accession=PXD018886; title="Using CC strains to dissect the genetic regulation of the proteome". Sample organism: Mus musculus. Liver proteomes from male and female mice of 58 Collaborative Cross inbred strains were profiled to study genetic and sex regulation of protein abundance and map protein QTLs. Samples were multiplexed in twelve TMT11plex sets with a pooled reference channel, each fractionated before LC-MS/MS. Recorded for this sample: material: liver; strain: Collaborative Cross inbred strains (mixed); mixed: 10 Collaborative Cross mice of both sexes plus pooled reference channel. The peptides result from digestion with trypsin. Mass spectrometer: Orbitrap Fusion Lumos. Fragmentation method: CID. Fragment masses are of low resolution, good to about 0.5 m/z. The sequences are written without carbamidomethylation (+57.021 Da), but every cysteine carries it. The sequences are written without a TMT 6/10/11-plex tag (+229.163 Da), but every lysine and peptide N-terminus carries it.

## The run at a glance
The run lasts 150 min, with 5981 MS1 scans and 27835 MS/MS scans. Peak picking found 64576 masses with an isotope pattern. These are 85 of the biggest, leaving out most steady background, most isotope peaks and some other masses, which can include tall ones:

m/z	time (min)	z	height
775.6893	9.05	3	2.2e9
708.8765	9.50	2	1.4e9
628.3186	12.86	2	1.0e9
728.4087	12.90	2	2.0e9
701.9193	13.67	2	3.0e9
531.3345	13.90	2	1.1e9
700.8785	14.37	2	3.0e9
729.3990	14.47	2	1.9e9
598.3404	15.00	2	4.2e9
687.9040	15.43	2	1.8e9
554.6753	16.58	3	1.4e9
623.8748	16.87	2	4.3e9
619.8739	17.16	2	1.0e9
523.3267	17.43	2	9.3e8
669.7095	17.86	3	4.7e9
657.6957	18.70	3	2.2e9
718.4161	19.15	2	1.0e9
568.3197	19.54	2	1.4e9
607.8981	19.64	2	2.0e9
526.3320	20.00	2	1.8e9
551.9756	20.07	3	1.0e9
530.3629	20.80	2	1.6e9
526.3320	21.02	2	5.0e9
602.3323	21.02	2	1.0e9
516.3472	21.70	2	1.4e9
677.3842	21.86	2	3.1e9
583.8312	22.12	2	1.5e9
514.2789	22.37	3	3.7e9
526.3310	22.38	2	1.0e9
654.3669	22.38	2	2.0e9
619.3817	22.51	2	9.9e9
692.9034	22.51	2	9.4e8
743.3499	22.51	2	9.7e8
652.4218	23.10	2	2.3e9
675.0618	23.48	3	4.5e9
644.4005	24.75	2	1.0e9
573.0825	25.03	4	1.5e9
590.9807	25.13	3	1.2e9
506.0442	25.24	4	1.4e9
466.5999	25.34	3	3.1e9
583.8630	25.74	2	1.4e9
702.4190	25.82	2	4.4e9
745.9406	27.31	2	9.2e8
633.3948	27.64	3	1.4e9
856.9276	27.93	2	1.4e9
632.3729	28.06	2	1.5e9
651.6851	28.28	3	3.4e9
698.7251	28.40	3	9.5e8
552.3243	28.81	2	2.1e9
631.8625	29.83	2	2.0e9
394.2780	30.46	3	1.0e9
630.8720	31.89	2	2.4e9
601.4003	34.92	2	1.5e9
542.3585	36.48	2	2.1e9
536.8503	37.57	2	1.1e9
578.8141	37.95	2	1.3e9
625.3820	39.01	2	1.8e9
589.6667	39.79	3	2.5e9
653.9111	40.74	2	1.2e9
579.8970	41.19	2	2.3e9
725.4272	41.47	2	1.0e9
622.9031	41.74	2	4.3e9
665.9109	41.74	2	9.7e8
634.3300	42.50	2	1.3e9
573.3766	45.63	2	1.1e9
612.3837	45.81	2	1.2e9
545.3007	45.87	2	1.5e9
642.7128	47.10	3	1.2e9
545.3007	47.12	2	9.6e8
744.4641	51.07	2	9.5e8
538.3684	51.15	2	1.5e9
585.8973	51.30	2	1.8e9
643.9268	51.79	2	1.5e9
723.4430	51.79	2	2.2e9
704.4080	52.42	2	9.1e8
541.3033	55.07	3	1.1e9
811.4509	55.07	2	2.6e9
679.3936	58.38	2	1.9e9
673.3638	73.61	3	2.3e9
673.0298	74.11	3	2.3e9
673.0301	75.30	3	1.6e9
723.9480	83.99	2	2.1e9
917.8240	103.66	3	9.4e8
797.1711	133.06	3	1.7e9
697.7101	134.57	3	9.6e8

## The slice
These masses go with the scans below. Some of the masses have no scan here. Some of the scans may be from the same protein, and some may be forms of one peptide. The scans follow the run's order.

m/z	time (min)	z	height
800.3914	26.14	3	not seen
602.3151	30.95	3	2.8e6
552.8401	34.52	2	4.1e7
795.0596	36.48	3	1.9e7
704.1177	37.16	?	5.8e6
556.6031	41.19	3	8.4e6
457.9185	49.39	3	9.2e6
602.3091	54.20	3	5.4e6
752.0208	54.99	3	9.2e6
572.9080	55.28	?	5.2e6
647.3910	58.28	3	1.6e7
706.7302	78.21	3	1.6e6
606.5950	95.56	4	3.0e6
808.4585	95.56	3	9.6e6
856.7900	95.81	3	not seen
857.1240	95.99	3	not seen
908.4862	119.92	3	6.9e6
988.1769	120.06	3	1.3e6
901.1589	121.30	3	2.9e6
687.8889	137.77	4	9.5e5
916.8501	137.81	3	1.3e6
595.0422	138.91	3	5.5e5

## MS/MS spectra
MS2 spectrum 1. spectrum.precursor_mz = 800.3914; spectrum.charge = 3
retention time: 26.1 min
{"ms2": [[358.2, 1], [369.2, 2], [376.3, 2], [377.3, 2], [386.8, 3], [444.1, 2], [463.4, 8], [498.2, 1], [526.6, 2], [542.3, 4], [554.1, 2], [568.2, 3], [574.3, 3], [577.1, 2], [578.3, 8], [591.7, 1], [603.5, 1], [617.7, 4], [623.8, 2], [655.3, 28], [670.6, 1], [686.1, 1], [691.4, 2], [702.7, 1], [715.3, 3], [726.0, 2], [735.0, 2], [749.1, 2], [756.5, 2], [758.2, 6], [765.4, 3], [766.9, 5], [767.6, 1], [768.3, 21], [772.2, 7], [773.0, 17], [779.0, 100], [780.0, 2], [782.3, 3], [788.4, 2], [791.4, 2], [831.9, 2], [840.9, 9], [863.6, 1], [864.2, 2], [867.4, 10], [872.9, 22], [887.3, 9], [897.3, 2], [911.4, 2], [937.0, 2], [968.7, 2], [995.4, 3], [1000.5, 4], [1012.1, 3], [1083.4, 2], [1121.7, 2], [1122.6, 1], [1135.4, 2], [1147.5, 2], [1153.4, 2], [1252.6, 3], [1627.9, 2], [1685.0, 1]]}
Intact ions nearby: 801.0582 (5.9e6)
Possible sequences: {"FYDPDQGTVM[Oxidation]IDGHDSK": "high, 99%"}
Labelled peaks:
y5++ 386.8
y2 463.4
b8-H2O++ 568.2
y8++ 574.3
b8++ 577.1
y3 578.3
b9-H2O++ 617.7
b3 655.3
y4 715.3
y12++ 766.9
y5 772.2
b5 867.4
y14++ 872.9
y6 887.3
b14++ 911.4
b15++ 968.7
b6 995.4
y7 1000.5
y16++ 1012.1
y8 1147.5
b8 1153.4
b9 1252.6

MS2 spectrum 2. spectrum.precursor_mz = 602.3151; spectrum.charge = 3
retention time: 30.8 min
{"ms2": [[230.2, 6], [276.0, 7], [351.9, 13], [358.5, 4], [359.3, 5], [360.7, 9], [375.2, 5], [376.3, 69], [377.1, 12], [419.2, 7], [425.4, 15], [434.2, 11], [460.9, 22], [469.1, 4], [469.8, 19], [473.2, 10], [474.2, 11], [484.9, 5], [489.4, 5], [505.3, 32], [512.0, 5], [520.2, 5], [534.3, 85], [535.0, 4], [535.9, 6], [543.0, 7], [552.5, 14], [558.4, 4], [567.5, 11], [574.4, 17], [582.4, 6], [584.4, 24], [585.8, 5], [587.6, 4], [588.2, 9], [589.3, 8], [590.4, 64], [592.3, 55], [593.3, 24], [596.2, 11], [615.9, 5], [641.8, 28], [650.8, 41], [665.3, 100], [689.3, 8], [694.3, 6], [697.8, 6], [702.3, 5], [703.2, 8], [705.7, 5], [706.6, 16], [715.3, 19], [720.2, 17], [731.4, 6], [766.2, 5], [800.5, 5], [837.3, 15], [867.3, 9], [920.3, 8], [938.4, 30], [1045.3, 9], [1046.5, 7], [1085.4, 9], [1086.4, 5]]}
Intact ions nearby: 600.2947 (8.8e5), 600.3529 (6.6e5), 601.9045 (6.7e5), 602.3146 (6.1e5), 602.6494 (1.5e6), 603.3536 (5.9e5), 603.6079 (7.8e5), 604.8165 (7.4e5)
Possible sequences: {"MGFSNATFQSEK": "high, 99%"}
Labelled peaks:
y4++ 360.7
y1 376.3
y1 M+1 377.1
b6++ 419.2
y5++ 434.2
b7-H2O++ 460.9
b7++ 469.8
y6++ 484.9
y2 505.3
y7++ 520.2
b8-H2O++ 534.3
y3 592.3
y3 M+1 593.3
b10-H2O++ 641.8
b10++ 650.8
y10++ 694.3
y4-H2O 702.3
y4-NH3 703.2
b11++ 715.3
y4 720.2
b5 766.2
b6 837.3
y5 867.3
b7 938.4
b8 1085.4
b8 M+1 1086.4

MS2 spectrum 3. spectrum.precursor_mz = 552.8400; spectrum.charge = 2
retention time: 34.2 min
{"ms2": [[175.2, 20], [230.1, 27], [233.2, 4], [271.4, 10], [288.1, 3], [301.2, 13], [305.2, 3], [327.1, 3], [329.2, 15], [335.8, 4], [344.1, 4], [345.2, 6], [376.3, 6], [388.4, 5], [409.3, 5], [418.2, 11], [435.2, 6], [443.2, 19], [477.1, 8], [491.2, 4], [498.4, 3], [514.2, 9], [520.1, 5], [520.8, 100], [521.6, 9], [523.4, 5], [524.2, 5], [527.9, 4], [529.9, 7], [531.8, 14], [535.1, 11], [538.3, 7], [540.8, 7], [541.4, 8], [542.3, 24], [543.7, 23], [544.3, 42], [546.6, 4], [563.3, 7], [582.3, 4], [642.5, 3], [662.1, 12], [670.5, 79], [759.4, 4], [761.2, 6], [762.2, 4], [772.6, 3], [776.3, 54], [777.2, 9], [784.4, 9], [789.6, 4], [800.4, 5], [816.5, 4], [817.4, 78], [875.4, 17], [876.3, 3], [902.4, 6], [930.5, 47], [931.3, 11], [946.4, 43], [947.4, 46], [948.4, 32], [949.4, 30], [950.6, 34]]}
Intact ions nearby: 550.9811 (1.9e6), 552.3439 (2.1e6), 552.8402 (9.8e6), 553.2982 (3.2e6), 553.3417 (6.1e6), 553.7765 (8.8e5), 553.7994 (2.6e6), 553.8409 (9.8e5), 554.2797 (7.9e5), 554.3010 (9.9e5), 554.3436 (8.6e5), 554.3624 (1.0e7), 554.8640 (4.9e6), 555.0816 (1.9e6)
Possible sequences: {"VNVQFLR": "high, 99%"}
Labelled peaks:
y1 175.2
y2 288.1
a1 301.2
b1 329.2
y3-NH3 418.2
y3 435.2
b2 443.2
a3 514.2
b3-H2O 524.2
b3 542.3
precursor-H2O++ 543.7
y4 563.3
b4 670.5
y6-NH3 759.4
y6 776.3
y6 M+1 777.2
b5-NH3 800.4
b5 817.4
b6 930.5
b6 M+1 931.3

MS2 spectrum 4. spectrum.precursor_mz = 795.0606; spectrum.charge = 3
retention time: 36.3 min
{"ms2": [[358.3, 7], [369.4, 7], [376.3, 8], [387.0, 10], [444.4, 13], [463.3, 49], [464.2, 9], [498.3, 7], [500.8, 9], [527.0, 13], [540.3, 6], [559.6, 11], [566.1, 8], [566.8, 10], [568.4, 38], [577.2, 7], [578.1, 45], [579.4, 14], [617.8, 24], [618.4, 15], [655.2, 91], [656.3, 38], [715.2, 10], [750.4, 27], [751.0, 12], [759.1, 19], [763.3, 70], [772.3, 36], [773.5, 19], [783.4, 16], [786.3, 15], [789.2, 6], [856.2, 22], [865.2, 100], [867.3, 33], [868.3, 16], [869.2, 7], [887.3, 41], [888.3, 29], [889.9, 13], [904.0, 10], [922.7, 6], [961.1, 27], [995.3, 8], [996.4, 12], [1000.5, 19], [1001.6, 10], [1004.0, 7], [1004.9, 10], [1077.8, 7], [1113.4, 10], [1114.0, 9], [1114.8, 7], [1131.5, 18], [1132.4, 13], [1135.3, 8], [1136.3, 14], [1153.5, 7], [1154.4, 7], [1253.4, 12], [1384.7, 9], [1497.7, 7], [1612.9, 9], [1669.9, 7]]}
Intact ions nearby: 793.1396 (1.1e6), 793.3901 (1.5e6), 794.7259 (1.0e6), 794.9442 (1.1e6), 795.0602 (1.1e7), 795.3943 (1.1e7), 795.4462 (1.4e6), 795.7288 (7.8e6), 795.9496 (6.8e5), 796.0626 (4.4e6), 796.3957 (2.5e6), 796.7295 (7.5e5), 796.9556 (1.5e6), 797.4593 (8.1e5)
Relative to scan 1, the neutral mass is about 15.99 Da lighter. Shared peaks include scan 1's b8, y2, y3, y4, y5, y5++, y6 and y7. Shifted by that mass, divided by the ion's charge: scan 1's b15++ to 961.1, y8 to 1131.5, y8++ to 566.1, y12++ to 759.1, y14++ to 865.2.
Possible sequences: {"FYDPDQGTVMIDGHDSK": "high, 99%"}
Labelled peaks:
y1 376.3
y5++ 387.0
y6++ 444.4
y2 463.3
y2 M+1 464.2
b6++ 498.3
b2 540.3
y8++ 566.1
b8-H2O++ 568.4
y3 578.1
b9-H2O++ 617.8
b3 655.2
b3 M+1 656.3
y4 715.2
y12++ 759.1
y5 772.3
y5 M+1 773.5
precursor-H2O+++ 789.2
y14++ 865.2
b5 867.3
b5 M+1 868.3
y6 887.3
y6 M+1 888.3
y15++ 922.7
b15++ 961.1
b6 995.3
y7 1000.5
y7 M+1 1001.6
y16++ 1004.0
b16++ 1004.9
y8 1131.5
y8 M+1 1132.4
b8-H2O 1135.3
b8 1153.5

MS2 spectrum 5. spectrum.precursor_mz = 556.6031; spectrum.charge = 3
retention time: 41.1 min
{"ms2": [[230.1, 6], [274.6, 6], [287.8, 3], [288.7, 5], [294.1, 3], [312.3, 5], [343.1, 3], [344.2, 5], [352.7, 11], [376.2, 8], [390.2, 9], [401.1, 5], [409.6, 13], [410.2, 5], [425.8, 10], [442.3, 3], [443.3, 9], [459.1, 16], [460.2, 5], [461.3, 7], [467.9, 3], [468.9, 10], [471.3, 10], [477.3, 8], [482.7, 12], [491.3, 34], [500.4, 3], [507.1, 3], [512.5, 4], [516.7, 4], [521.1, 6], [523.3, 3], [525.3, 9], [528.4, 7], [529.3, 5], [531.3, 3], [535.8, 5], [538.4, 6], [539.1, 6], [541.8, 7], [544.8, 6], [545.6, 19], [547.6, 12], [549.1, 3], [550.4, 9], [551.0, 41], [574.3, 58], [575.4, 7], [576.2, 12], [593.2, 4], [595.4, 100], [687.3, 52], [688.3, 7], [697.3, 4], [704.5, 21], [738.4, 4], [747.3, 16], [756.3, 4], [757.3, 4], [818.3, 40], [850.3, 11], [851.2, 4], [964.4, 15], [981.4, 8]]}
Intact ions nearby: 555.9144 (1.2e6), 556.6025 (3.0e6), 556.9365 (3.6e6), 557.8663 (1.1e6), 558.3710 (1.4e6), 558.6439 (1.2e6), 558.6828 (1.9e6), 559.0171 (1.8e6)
Possible sequences: {"CWQNYLDFHR": "high, 99%"}
Labelled peaks:
y2-H2O 294.1
y2 312.3
y5++ 344.2
b3++ 352.7
b1 390.2
b4++ 409.6
y6++ 425.8
y3 459.1
y3 M+1 460.2
b5++ 491.3
b6++ 547.6
y4 574.3
y4 M+1 575.4
b2 576.2
y5 687.3
y5 M+1 688.3
b9++ 747.3
b4 818.3
y6 850.3
y6 M+1 851.2
y7 964.4
b5 981.4

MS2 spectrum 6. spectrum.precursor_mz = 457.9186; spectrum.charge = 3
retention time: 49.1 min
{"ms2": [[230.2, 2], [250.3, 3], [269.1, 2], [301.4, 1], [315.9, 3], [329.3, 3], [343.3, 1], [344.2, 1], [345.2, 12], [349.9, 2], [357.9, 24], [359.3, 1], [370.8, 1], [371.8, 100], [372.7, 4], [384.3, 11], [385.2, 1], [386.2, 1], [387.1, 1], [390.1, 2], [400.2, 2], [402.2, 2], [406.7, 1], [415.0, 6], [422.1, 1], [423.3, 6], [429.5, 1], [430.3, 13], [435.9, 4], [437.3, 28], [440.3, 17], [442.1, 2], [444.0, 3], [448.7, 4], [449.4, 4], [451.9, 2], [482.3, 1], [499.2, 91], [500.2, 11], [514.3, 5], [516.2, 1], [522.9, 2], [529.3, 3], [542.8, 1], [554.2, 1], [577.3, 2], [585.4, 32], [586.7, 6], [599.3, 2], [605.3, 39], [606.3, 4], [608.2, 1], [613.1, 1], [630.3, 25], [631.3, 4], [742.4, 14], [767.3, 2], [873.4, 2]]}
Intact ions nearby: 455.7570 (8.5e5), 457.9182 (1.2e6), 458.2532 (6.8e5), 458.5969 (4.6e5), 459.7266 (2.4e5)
Possible sequences: {"DLFHMPNLR": "high, 99%"}
Labelled peaks:
y4++ 250.3
y5++ 315.9
b1 345.2
b4++ 371.8
y6++ or y3-H2O 384.3
a2 430.3
b5++ 437.3
b2-H2O 440.3
y4 499.2
y4 M+1 500.2
y8++ 514.3
b8++ 599.3
b3 605.3
b3 M+1 606.3
y5 630.3
y5 M+1 631.3
b4 742.4
y6 767.3

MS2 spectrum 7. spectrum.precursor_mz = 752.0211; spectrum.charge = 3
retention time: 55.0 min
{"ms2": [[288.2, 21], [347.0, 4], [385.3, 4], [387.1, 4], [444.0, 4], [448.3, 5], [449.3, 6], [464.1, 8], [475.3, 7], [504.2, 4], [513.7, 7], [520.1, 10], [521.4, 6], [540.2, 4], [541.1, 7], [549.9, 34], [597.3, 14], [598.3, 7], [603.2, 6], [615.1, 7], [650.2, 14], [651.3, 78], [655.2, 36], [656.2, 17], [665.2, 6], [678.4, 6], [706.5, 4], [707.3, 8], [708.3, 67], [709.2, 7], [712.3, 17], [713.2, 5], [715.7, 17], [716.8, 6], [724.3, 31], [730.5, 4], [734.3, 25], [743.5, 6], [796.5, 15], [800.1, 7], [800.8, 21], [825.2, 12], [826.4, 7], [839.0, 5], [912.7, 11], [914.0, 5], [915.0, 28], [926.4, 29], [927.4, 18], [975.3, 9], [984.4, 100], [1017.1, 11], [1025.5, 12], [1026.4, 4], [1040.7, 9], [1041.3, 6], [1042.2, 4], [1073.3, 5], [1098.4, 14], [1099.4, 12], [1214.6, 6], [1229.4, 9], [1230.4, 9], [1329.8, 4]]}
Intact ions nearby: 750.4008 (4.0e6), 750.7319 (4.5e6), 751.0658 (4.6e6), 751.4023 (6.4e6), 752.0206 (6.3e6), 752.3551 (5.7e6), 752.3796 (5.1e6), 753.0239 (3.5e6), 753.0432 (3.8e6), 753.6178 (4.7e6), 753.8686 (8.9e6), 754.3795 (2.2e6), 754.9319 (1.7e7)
Possible sequences: {"FYDPCEGMVTLDGHDIR": "high, 99%"}
Labelled peaks:
y2 288.2
y3-H2O 385.3
y9-H2O++ 504.2
y9++ 513.7
b7++ 549.9
y5 597.3
b3 655.2
b3 M+1 656.2
y6 712.3
y6 M+1 713.2
b10++ 715.7
a4 724.3
b4-H2O 734.3
y14++ 800.8
y8 or b14++ 926.4
b15++ 984.4
y9 1025.5
y9 M+1 1026.4
b16++ 1040.7
b6 1041.3
b6 M+1 1042.2
b7 1098.4
b7 M+1 1099.4
b8 1229.4

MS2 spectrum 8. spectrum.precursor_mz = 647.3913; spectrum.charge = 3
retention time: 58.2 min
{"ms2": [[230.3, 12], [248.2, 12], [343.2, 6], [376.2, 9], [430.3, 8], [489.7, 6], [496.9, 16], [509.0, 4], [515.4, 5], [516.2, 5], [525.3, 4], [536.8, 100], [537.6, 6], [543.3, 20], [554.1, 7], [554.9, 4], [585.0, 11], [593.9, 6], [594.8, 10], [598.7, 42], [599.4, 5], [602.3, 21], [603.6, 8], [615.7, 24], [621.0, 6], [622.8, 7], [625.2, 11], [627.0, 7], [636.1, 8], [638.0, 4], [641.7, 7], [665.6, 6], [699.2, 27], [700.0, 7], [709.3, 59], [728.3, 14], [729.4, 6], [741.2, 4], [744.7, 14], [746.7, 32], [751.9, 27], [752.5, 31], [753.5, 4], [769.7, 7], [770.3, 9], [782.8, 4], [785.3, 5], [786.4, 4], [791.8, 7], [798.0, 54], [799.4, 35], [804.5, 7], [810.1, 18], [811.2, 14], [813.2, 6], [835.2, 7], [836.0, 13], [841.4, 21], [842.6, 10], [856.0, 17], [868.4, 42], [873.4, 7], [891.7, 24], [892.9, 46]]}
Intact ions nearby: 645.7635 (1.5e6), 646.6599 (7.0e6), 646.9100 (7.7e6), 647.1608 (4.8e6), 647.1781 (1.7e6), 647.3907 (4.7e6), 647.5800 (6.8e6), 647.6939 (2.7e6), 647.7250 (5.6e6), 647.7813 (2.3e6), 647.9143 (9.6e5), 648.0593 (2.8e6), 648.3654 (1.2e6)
Possible sequences: {"ISIPLDSNLRPEK": "high, 99%"}
Labelled peaks:
b1 343.2
y1 376.2
b2 430.3
a3 515.4
b3-H2O 525.3
y7++ 536.8
b3 543.3
y3 602.3
y10++ 699.2
b12++ 782.8
y12++ 799.4
b6 868.4

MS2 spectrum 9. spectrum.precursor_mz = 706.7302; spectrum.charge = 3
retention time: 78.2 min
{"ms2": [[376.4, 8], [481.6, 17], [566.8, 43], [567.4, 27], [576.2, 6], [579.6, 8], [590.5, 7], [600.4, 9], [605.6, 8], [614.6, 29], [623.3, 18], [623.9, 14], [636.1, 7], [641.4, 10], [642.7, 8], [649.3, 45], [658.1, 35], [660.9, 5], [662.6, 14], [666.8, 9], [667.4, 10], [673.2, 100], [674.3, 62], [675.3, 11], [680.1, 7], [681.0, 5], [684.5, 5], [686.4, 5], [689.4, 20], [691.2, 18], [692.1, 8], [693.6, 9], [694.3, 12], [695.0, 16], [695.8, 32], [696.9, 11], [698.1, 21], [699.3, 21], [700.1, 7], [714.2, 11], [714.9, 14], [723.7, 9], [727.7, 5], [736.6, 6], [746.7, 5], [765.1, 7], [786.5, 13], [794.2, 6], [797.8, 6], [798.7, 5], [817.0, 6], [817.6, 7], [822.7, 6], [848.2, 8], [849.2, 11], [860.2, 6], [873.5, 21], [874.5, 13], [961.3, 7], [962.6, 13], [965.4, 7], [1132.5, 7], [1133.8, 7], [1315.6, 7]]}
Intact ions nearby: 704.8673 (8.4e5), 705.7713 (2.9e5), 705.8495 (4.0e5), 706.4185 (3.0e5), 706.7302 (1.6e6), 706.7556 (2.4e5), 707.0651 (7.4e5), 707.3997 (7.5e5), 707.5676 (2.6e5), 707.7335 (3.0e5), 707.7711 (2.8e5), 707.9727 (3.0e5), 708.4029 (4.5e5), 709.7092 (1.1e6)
Possible sequences: {"LVYENINGLSIPSASGVR": "fairly high, 90%"}
Labelled peaks:
b8++ 566.8
y6 576.2
y12++ 579.6
b3 605.6
b9-H2O++ 614.6
b9++ 623.3
y13++ 636.1
b10-H2O++ 658.1
b10++ 666.8
y7 673.2
b11++ 723.7
y8 786.5
y9 873.5
y9 M+1 874.5
b8 1132.5

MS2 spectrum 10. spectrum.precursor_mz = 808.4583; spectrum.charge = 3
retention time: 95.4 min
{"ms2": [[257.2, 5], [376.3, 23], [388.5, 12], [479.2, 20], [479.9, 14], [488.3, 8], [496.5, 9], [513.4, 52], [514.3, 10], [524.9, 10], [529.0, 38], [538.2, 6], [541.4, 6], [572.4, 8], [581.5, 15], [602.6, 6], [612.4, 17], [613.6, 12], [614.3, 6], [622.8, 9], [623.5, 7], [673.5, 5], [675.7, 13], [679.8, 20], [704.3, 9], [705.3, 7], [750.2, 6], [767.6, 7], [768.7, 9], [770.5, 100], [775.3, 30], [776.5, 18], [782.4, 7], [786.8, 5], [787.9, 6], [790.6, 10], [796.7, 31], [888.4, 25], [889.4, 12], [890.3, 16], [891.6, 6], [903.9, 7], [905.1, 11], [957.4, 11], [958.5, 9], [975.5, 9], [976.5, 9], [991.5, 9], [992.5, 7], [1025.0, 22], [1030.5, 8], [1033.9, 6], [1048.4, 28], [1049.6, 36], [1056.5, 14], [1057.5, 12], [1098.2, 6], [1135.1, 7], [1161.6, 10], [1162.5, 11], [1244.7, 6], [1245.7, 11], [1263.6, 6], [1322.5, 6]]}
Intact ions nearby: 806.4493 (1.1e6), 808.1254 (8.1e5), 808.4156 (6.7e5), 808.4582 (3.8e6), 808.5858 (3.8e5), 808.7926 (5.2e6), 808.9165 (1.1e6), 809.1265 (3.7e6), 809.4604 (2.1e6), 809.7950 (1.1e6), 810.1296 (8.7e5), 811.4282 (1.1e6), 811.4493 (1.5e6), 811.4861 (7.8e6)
Possible sequences: {"PLTYAISVSTLGTDYVHK": "high, 99%"}
Labelled peaks:
y2++ 257.2
y1 376.3
y2 513.4
y2 M+1 514.3
y7++ 524.9
b3 541.4
b9++ or y8++ 581.5
y3 612.4
b10-H2O++ or y9-H2O++ 622.8
y10++ 675.7
b4 704.3
b13++ 767.6
y12++ 768.7
y4 or b5 775.3
b6 888.4
b6 M+1 889.4
y5 890.3
b7-H2O 957.4
b7 975.5
y6 991.5
b17++ 1025.0
y7-H2O 1030.5
y7 1048.4
y17++ 1049.6
b8-H2O 1056.5
b8-H2O M+1 1057.5
y8 or b9 1161.6

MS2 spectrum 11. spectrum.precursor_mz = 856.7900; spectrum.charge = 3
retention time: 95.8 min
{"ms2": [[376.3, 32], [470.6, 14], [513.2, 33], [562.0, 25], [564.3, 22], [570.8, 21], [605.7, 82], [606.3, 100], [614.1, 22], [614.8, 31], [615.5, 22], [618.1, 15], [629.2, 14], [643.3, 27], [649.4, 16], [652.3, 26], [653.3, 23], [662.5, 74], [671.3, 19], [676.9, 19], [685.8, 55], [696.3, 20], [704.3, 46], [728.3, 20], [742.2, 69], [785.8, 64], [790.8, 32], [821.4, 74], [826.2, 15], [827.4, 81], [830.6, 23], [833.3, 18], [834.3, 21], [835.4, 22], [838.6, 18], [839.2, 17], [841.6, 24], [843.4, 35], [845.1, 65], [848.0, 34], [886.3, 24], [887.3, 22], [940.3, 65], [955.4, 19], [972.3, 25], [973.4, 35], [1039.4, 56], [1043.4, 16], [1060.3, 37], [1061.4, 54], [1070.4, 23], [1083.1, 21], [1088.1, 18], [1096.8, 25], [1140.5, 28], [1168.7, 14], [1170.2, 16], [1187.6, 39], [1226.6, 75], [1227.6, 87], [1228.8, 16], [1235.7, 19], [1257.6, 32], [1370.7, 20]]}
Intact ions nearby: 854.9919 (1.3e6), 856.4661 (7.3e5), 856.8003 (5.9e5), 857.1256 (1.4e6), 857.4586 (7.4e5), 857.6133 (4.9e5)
Possible sequences: {"GVYFMLVTLQSQEDNTHK": "high, 99%"}
Labelled peaks:
y1 376.3
y2 513.2
y3 614.1
y9-H2O++ 649.4
b4 696.3
y4 728.3
b5 827.4
y5 843.4
b6 940.3
y6-NH3 955.4
y6 972.3
b7 1039.4
y16-H2O++ 1083.1
b17-H2O++ 1088.1
b17++ 1096.8
b8 1140.5
y8 1187.6

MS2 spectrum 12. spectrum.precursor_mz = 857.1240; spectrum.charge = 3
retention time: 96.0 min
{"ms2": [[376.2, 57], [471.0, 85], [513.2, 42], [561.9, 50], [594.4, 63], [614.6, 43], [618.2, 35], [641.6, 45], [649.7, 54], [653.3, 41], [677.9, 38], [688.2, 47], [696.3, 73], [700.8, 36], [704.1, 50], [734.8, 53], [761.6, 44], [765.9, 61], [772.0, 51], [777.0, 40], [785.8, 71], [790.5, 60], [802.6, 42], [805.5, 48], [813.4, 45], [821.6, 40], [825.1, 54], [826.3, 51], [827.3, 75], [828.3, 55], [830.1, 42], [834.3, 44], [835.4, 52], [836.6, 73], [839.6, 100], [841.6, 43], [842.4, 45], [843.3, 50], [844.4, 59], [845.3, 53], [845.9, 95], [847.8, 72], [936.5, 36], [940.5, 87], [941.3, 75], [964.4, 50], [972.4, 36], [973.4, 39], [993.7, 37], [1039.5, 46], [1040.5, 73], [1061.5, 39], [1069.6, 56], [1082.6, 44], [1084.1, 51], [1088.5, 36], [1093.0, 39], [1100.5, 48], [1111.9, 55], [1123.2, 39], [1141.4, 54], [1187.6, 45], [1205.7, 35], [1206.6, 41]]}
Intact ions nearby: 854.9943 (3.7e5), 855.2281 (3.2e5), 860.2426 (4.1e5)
Possible sequences: {"GVYFMLVTLQSQEDNTHK isolated at M+1": "high, 99%"}
Labelled peaks:
y1 376.2
y2 513.2
b4 696.3
b11++ 734.8
b5 827.3
y5 843.3
b6 940.5
y6 972.4
b7 1039.5
y7 1100.5
y8 1187.6

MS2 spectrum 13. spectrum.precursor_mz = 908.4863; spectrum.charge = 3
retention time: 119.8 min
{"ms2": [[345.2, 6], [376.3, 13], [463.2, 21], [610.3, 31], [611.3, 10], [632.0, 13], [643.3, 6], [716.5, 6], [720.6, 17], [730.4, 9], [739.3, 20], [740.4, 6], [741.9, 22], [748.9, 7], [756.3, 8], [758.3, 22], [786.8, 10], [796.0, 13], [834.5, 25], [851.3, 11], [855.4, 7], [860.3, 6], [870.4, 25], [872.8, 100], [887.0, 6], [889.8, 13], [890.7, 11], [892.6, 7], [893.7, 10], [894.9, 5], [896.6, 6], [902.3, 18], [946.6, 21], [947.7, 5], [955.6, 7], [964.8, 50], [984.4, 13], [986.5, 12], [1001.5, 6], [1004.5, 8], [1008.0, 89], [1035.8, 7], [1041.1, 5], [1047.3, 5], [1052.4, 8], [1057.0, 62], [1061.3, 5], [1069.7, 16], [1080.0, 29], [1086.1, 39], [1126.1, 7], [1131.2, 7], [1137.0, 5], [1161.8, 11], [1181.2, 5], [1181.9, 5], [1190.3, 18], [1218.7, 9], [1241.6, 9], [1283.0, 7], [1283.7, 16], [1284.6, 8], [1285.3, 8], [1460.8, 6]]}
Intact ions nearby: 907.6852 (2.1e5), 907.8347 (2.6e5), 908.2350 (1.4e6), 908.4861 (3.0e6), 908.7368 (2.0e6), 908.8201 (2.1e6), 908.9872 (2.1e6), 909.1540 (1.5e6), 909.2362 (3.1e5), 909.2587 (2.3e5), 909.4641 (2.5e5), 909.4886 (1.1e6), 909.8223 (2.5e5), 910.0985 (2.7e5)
Possible sequences: {"DQIGIVEQEPVLFSTTIAENIR, carrying a sodium ion in place of a proton (+21.982 Da) at an undetermined site": "low, 40%"}
Labelled peaks:
b1 345.2
b4 643.3
b11++ 730.4
b5-NH3 739.3
b5-NH3 M+1 740.4
b5 756.3
b12++ 786.8
b6 855.4
y15++ 870.4
b7 or y17++ 984.4
y9-H2O 986.5
y9 1004.5
y18++ 1041.1
y19++ 1069.7
y20++ 1126.1
b19++ 1161.8
y21-H2O++ 1181.2
y21++ 1190.3
b20++ 1218.7
y13 1460.8

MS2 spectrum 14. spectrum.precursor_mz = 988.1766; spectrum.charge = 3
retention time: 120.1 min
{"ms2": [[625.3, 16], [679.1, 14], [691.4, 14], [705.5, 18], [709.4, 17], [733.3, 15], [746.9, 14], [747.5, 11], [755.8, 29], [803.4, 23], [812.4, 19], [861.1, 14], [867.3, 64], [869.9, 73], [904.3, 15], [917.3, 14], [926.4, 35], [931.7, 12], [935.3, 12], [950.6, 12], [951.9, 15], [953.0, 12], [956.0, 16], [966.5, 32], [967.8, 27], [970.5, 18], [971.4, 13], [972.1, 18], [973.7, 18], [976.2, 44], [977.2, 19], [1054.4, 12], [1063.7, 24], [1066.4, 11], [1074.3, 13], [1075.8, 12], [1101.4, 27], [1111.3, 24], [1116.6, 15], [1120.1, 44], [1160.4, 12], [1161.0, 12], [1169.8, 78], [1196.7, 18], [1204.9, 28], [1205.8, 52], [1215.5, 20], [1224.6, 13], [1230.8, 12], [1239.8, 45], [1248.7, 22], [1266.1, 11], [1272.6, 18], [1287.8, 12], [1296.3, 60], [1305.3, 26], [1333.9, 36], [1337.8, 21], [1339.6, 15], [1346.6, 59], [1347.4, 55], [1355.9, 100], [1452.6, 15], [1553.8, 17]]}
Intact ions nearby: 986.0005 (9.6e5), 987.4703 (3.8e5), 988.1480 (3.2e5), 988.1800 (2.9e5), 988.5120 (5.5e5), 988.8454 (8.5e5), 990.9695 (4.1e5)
Possible sequences: {"IESSSPSLANGHTLDLNCLVASLTPH": "high, 99%"}
Labelled peaks:
y6 625.3
b12++ 705.5
b5 733.3
b13-H2O++ 746.9
b13++ 755.8
b14-H2O++ 803.4
b14++ or b6-H2O 812.4
b15++ 869.9
b7 917.3
b16++ 926.4
y17++ 931.7
b18-H2O++ 1054.4
b18++ 1063.7
b9 1101.4
y10 1111.3
b19++ 1120.1
b20++ 1169.8
b21++ 1204.9
b10 1215.5
y11 1224.6
b22++ 1248.7
b11 1272.6
b23-H2O++ 1296.3
b23++ 1305.3
y12 1339.6
b24-H2O++ 1346.6
b24++ 1355.9
y13 1452.6
y14 1553.8

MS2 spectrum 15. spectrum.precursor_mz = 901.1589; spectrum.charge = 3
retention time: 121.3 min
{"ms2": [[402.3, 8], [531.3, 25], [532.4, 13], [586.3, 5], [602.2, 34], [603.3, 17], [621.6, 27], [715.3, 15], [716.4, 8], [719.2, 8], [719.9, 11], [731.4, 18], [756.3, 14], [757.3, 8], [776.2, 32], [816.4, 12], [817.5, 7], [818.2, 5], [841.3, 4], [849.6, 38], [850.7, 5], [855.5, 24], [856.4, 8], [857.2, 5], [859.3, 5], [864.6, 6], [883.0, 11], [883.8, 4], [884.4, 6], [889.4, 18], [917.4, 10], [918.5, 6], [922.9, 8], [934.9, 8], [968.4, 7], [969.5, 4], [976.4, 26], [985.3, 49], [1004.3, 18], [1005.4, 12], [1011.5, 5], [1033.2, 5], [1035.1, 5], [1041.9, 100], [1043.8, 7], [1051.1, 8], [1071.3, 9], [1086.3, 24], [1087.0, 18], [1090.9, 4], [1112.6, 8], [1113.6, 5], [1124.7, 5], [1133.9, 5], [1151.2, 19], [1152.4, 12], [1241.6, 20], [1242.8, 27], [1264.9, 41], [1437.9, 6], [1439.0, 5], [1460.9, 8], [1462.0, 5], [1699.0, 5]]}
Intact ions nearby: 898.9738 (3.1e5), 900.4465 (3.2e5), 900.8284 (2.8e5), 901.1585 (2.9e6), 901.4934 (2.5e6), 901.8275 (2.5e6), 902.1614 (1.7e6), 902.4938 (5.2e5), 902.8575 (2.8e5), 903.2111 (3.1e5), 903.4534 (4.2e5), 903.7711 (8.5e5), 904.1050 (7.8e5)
Possible sequences: {"DQIGIVEQEPVLFSTTIAENIR": "high, 99%"}
Labelled peaks:
y3 402.3
y4 531.3
b3 586.3
y5 602.2
y5 M+1 603.3
y6 715.3
y6 M+1 716.4
b11++ 719.2
y13++ 731.4
b5 756.3
b5 M+1 757.3
b12++ 776.2
y7 816.4
y7 M+1 817.5
b13++ 849.6
b6 855.5
b6 M+1 856.4
y15++ 859.3
y8 917.4
y8 M+1 918.5
b16-H2O++ 985.3
y9 1004.3
y9 M+1 1005.4
b17-H2O++ 1041.9
b18++ 1086.3
b8 1112.6
b8 M+1 1113.6
b9 1241.6
b11 1437.9
b11 M+1 1439.0
y13 1460.9
y13 M+1 1462.0

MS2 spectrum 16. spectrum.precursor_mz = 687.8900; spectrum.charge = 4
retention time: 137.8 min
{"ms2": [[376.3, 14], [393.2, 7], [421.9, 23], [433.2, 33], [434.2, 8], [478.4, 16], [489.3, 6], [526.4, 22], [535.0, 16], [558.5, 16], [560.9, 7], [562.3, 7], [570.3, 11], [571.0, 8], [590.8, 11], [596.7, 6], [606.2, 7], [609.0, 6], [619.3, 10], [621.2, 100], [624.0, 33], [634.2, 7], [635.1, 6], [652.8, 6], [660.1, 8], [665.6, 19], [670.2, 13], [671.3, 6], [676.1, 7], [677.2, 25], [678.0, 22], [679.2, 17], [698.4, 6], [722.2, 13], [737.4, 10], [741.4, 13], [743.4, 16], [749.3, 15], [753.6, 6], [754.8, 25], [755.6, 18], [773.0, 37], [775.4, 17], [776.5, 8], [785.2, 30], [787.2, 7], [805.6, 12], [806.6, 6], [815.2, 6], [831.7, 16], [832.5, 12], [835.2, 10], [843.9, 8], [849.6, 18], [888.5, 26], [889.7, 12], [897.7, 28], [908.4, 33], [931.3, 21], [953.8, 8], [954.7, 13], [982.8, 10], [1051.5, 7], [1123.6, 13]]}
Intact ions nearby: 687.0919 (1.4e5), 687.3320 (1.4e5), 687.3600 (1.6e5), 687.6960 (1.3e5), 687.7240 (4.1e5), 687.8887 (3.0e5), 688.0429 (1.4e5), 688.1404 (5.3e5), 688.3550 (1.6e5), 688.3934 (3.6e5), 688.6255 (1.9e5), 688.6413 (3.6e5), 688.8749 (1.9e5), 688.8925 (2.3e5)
Possible sequences: {"GLFLDIYESQITAILGHSGAGK": "high, 99%"}
Labelled peaks:
y1 376.3
y6++ 393.2
y7++ 421.9
y2 433.2
y2 M+1 434.2
y8++ 478.4
y9++ 535.0
y10++ 570.3
y11++ or y16+++ 621.2
y13++ 741.4
b11++ 754.8
b5 775.4
b5 M+1 776.5
y14++ or y6 785.2
b12++ 805.6
y15++ 849.6
b6 888.5
b6 M+1 889.7
b14++ 897.7
y16++ 931.3
b15++ 953.8
b16++ 982.8

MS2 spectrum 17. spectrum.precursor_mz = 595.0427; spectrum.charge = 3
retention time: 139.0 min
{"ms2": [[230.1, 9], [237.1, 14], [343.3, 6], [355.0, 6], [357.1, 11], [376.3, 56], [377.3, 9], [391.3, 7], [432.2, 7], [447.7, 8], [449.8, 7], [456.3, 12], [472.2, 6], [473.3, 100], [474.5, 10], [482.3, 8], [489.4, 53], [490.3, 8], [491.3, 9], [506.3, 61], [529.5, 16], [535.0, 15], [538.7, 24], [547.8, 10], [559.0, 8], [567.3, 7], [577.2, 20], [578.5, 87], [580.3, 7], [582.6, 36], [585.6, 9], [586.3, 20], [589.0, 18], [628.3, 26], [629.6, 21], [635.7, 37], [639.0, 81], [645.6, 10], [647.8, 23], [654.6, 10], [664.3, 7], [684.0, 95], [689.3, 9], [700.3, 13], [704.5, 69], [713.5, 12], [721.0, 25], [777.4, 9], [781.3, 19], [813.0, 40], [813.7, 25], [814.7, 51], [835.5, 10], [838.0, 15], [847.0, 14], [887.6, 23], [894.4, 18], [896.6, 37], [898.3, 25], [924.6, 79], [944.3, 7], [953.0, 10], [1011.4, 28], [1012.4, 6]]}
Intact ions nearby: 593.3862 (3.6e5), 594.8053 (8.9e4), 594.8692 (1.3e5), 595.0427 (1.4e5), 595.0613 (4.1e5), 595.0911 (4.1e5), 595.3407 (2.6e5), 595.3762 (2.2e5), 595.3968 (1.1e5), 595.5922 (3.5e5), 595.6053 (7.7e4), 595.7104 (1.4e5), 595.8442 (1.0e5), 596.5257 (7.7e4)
Possible sequences: none found

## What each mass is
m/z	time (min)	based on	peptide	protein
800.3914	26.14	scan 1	FYDPDQGTVM[Oxidation]IDGHDSK	Abcb11
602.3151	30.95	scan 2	MGFSNATFQSEK	Gls2
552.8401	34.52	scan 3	VNVQFLR	Abcb11
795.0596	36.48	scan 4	FYDPDQGTVMIDGHDSK	Abcb11
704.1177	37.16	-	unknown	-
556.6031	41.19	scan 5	CWQNYLDFHR	Cox6b1
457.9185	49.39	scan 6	DLFHMPNLR	Slc22a26
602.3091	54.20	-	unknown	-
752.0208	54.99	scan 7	FYDPCEGMVTLDGHDIR	Abcb11
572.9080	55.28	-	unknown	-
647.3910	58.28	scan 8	ISIPLDSNLRPEK	Slc22a26
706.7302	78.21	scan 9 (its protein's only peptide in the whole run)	LVYENINGLSIPSASGVR	Frs2 (rests on one peptide)
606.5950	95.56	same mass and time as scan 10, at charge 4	PLTYAISVSTLGTDYVHK	Gls2
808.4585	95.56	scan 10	PLTYAISVSTLGTDYVHK	Gls2
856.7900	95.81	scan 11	GVYFMLVTLQSQEDNTHK	Abcb11
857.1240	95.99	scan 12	GVYFMLVTLQSQEDNTHK isolated at M+1	Abcb11
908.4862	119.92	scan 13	DQIGIVEQEPVLFSTTIAENIR with a sodium ion in place of a proton (+21.982 Da); the site is not settled (only a guess)	Abcb11, if the peptide is right
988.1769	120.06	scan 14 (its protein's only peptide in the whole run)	IESSSPSLANGHTLDLNCLVASLTPH	Hspg2 (rests on one peptide)
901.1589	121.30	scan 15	DQIGIVEQEPVLFSTTIAENIR	Abcb11
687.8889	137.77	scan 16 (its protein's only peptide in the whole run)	GLFLDIYESQITAILGHSGAGK	Abca6 (rests on one peptide)
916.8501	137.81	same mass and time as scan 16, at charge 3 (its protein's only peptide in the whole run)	GLFLDIYESQITAILGHSGAGK	Abca6 (rests on one peptide)
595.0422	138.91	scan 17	unknown	-

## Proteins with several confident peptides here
- Scans 1, 3, 4, 7, 11, 12 and 15: 5 peptides of Bile salt export pump (Abcb11, Q9QY30). These scans cover residues 471-487, 496-517, 648-665, 1129-1145 and 1147-1153 of its 1321 residues. Scan 13 may belong here too.
- Scans 2 and 10: 2 peptides of Glutaminase liver isoform, mitochondrial (Gls2, Q571F8). These scans cover residues 223-240 and 304-315 of its 602 residues.
- Scans 6 and 8: 2 peptides of Solute carrier family 22 (organic cation transporter), member 26 (Slc22a26, Q91WJ2). These scans cover residues 75-87 and 339-347 of its 552 residues.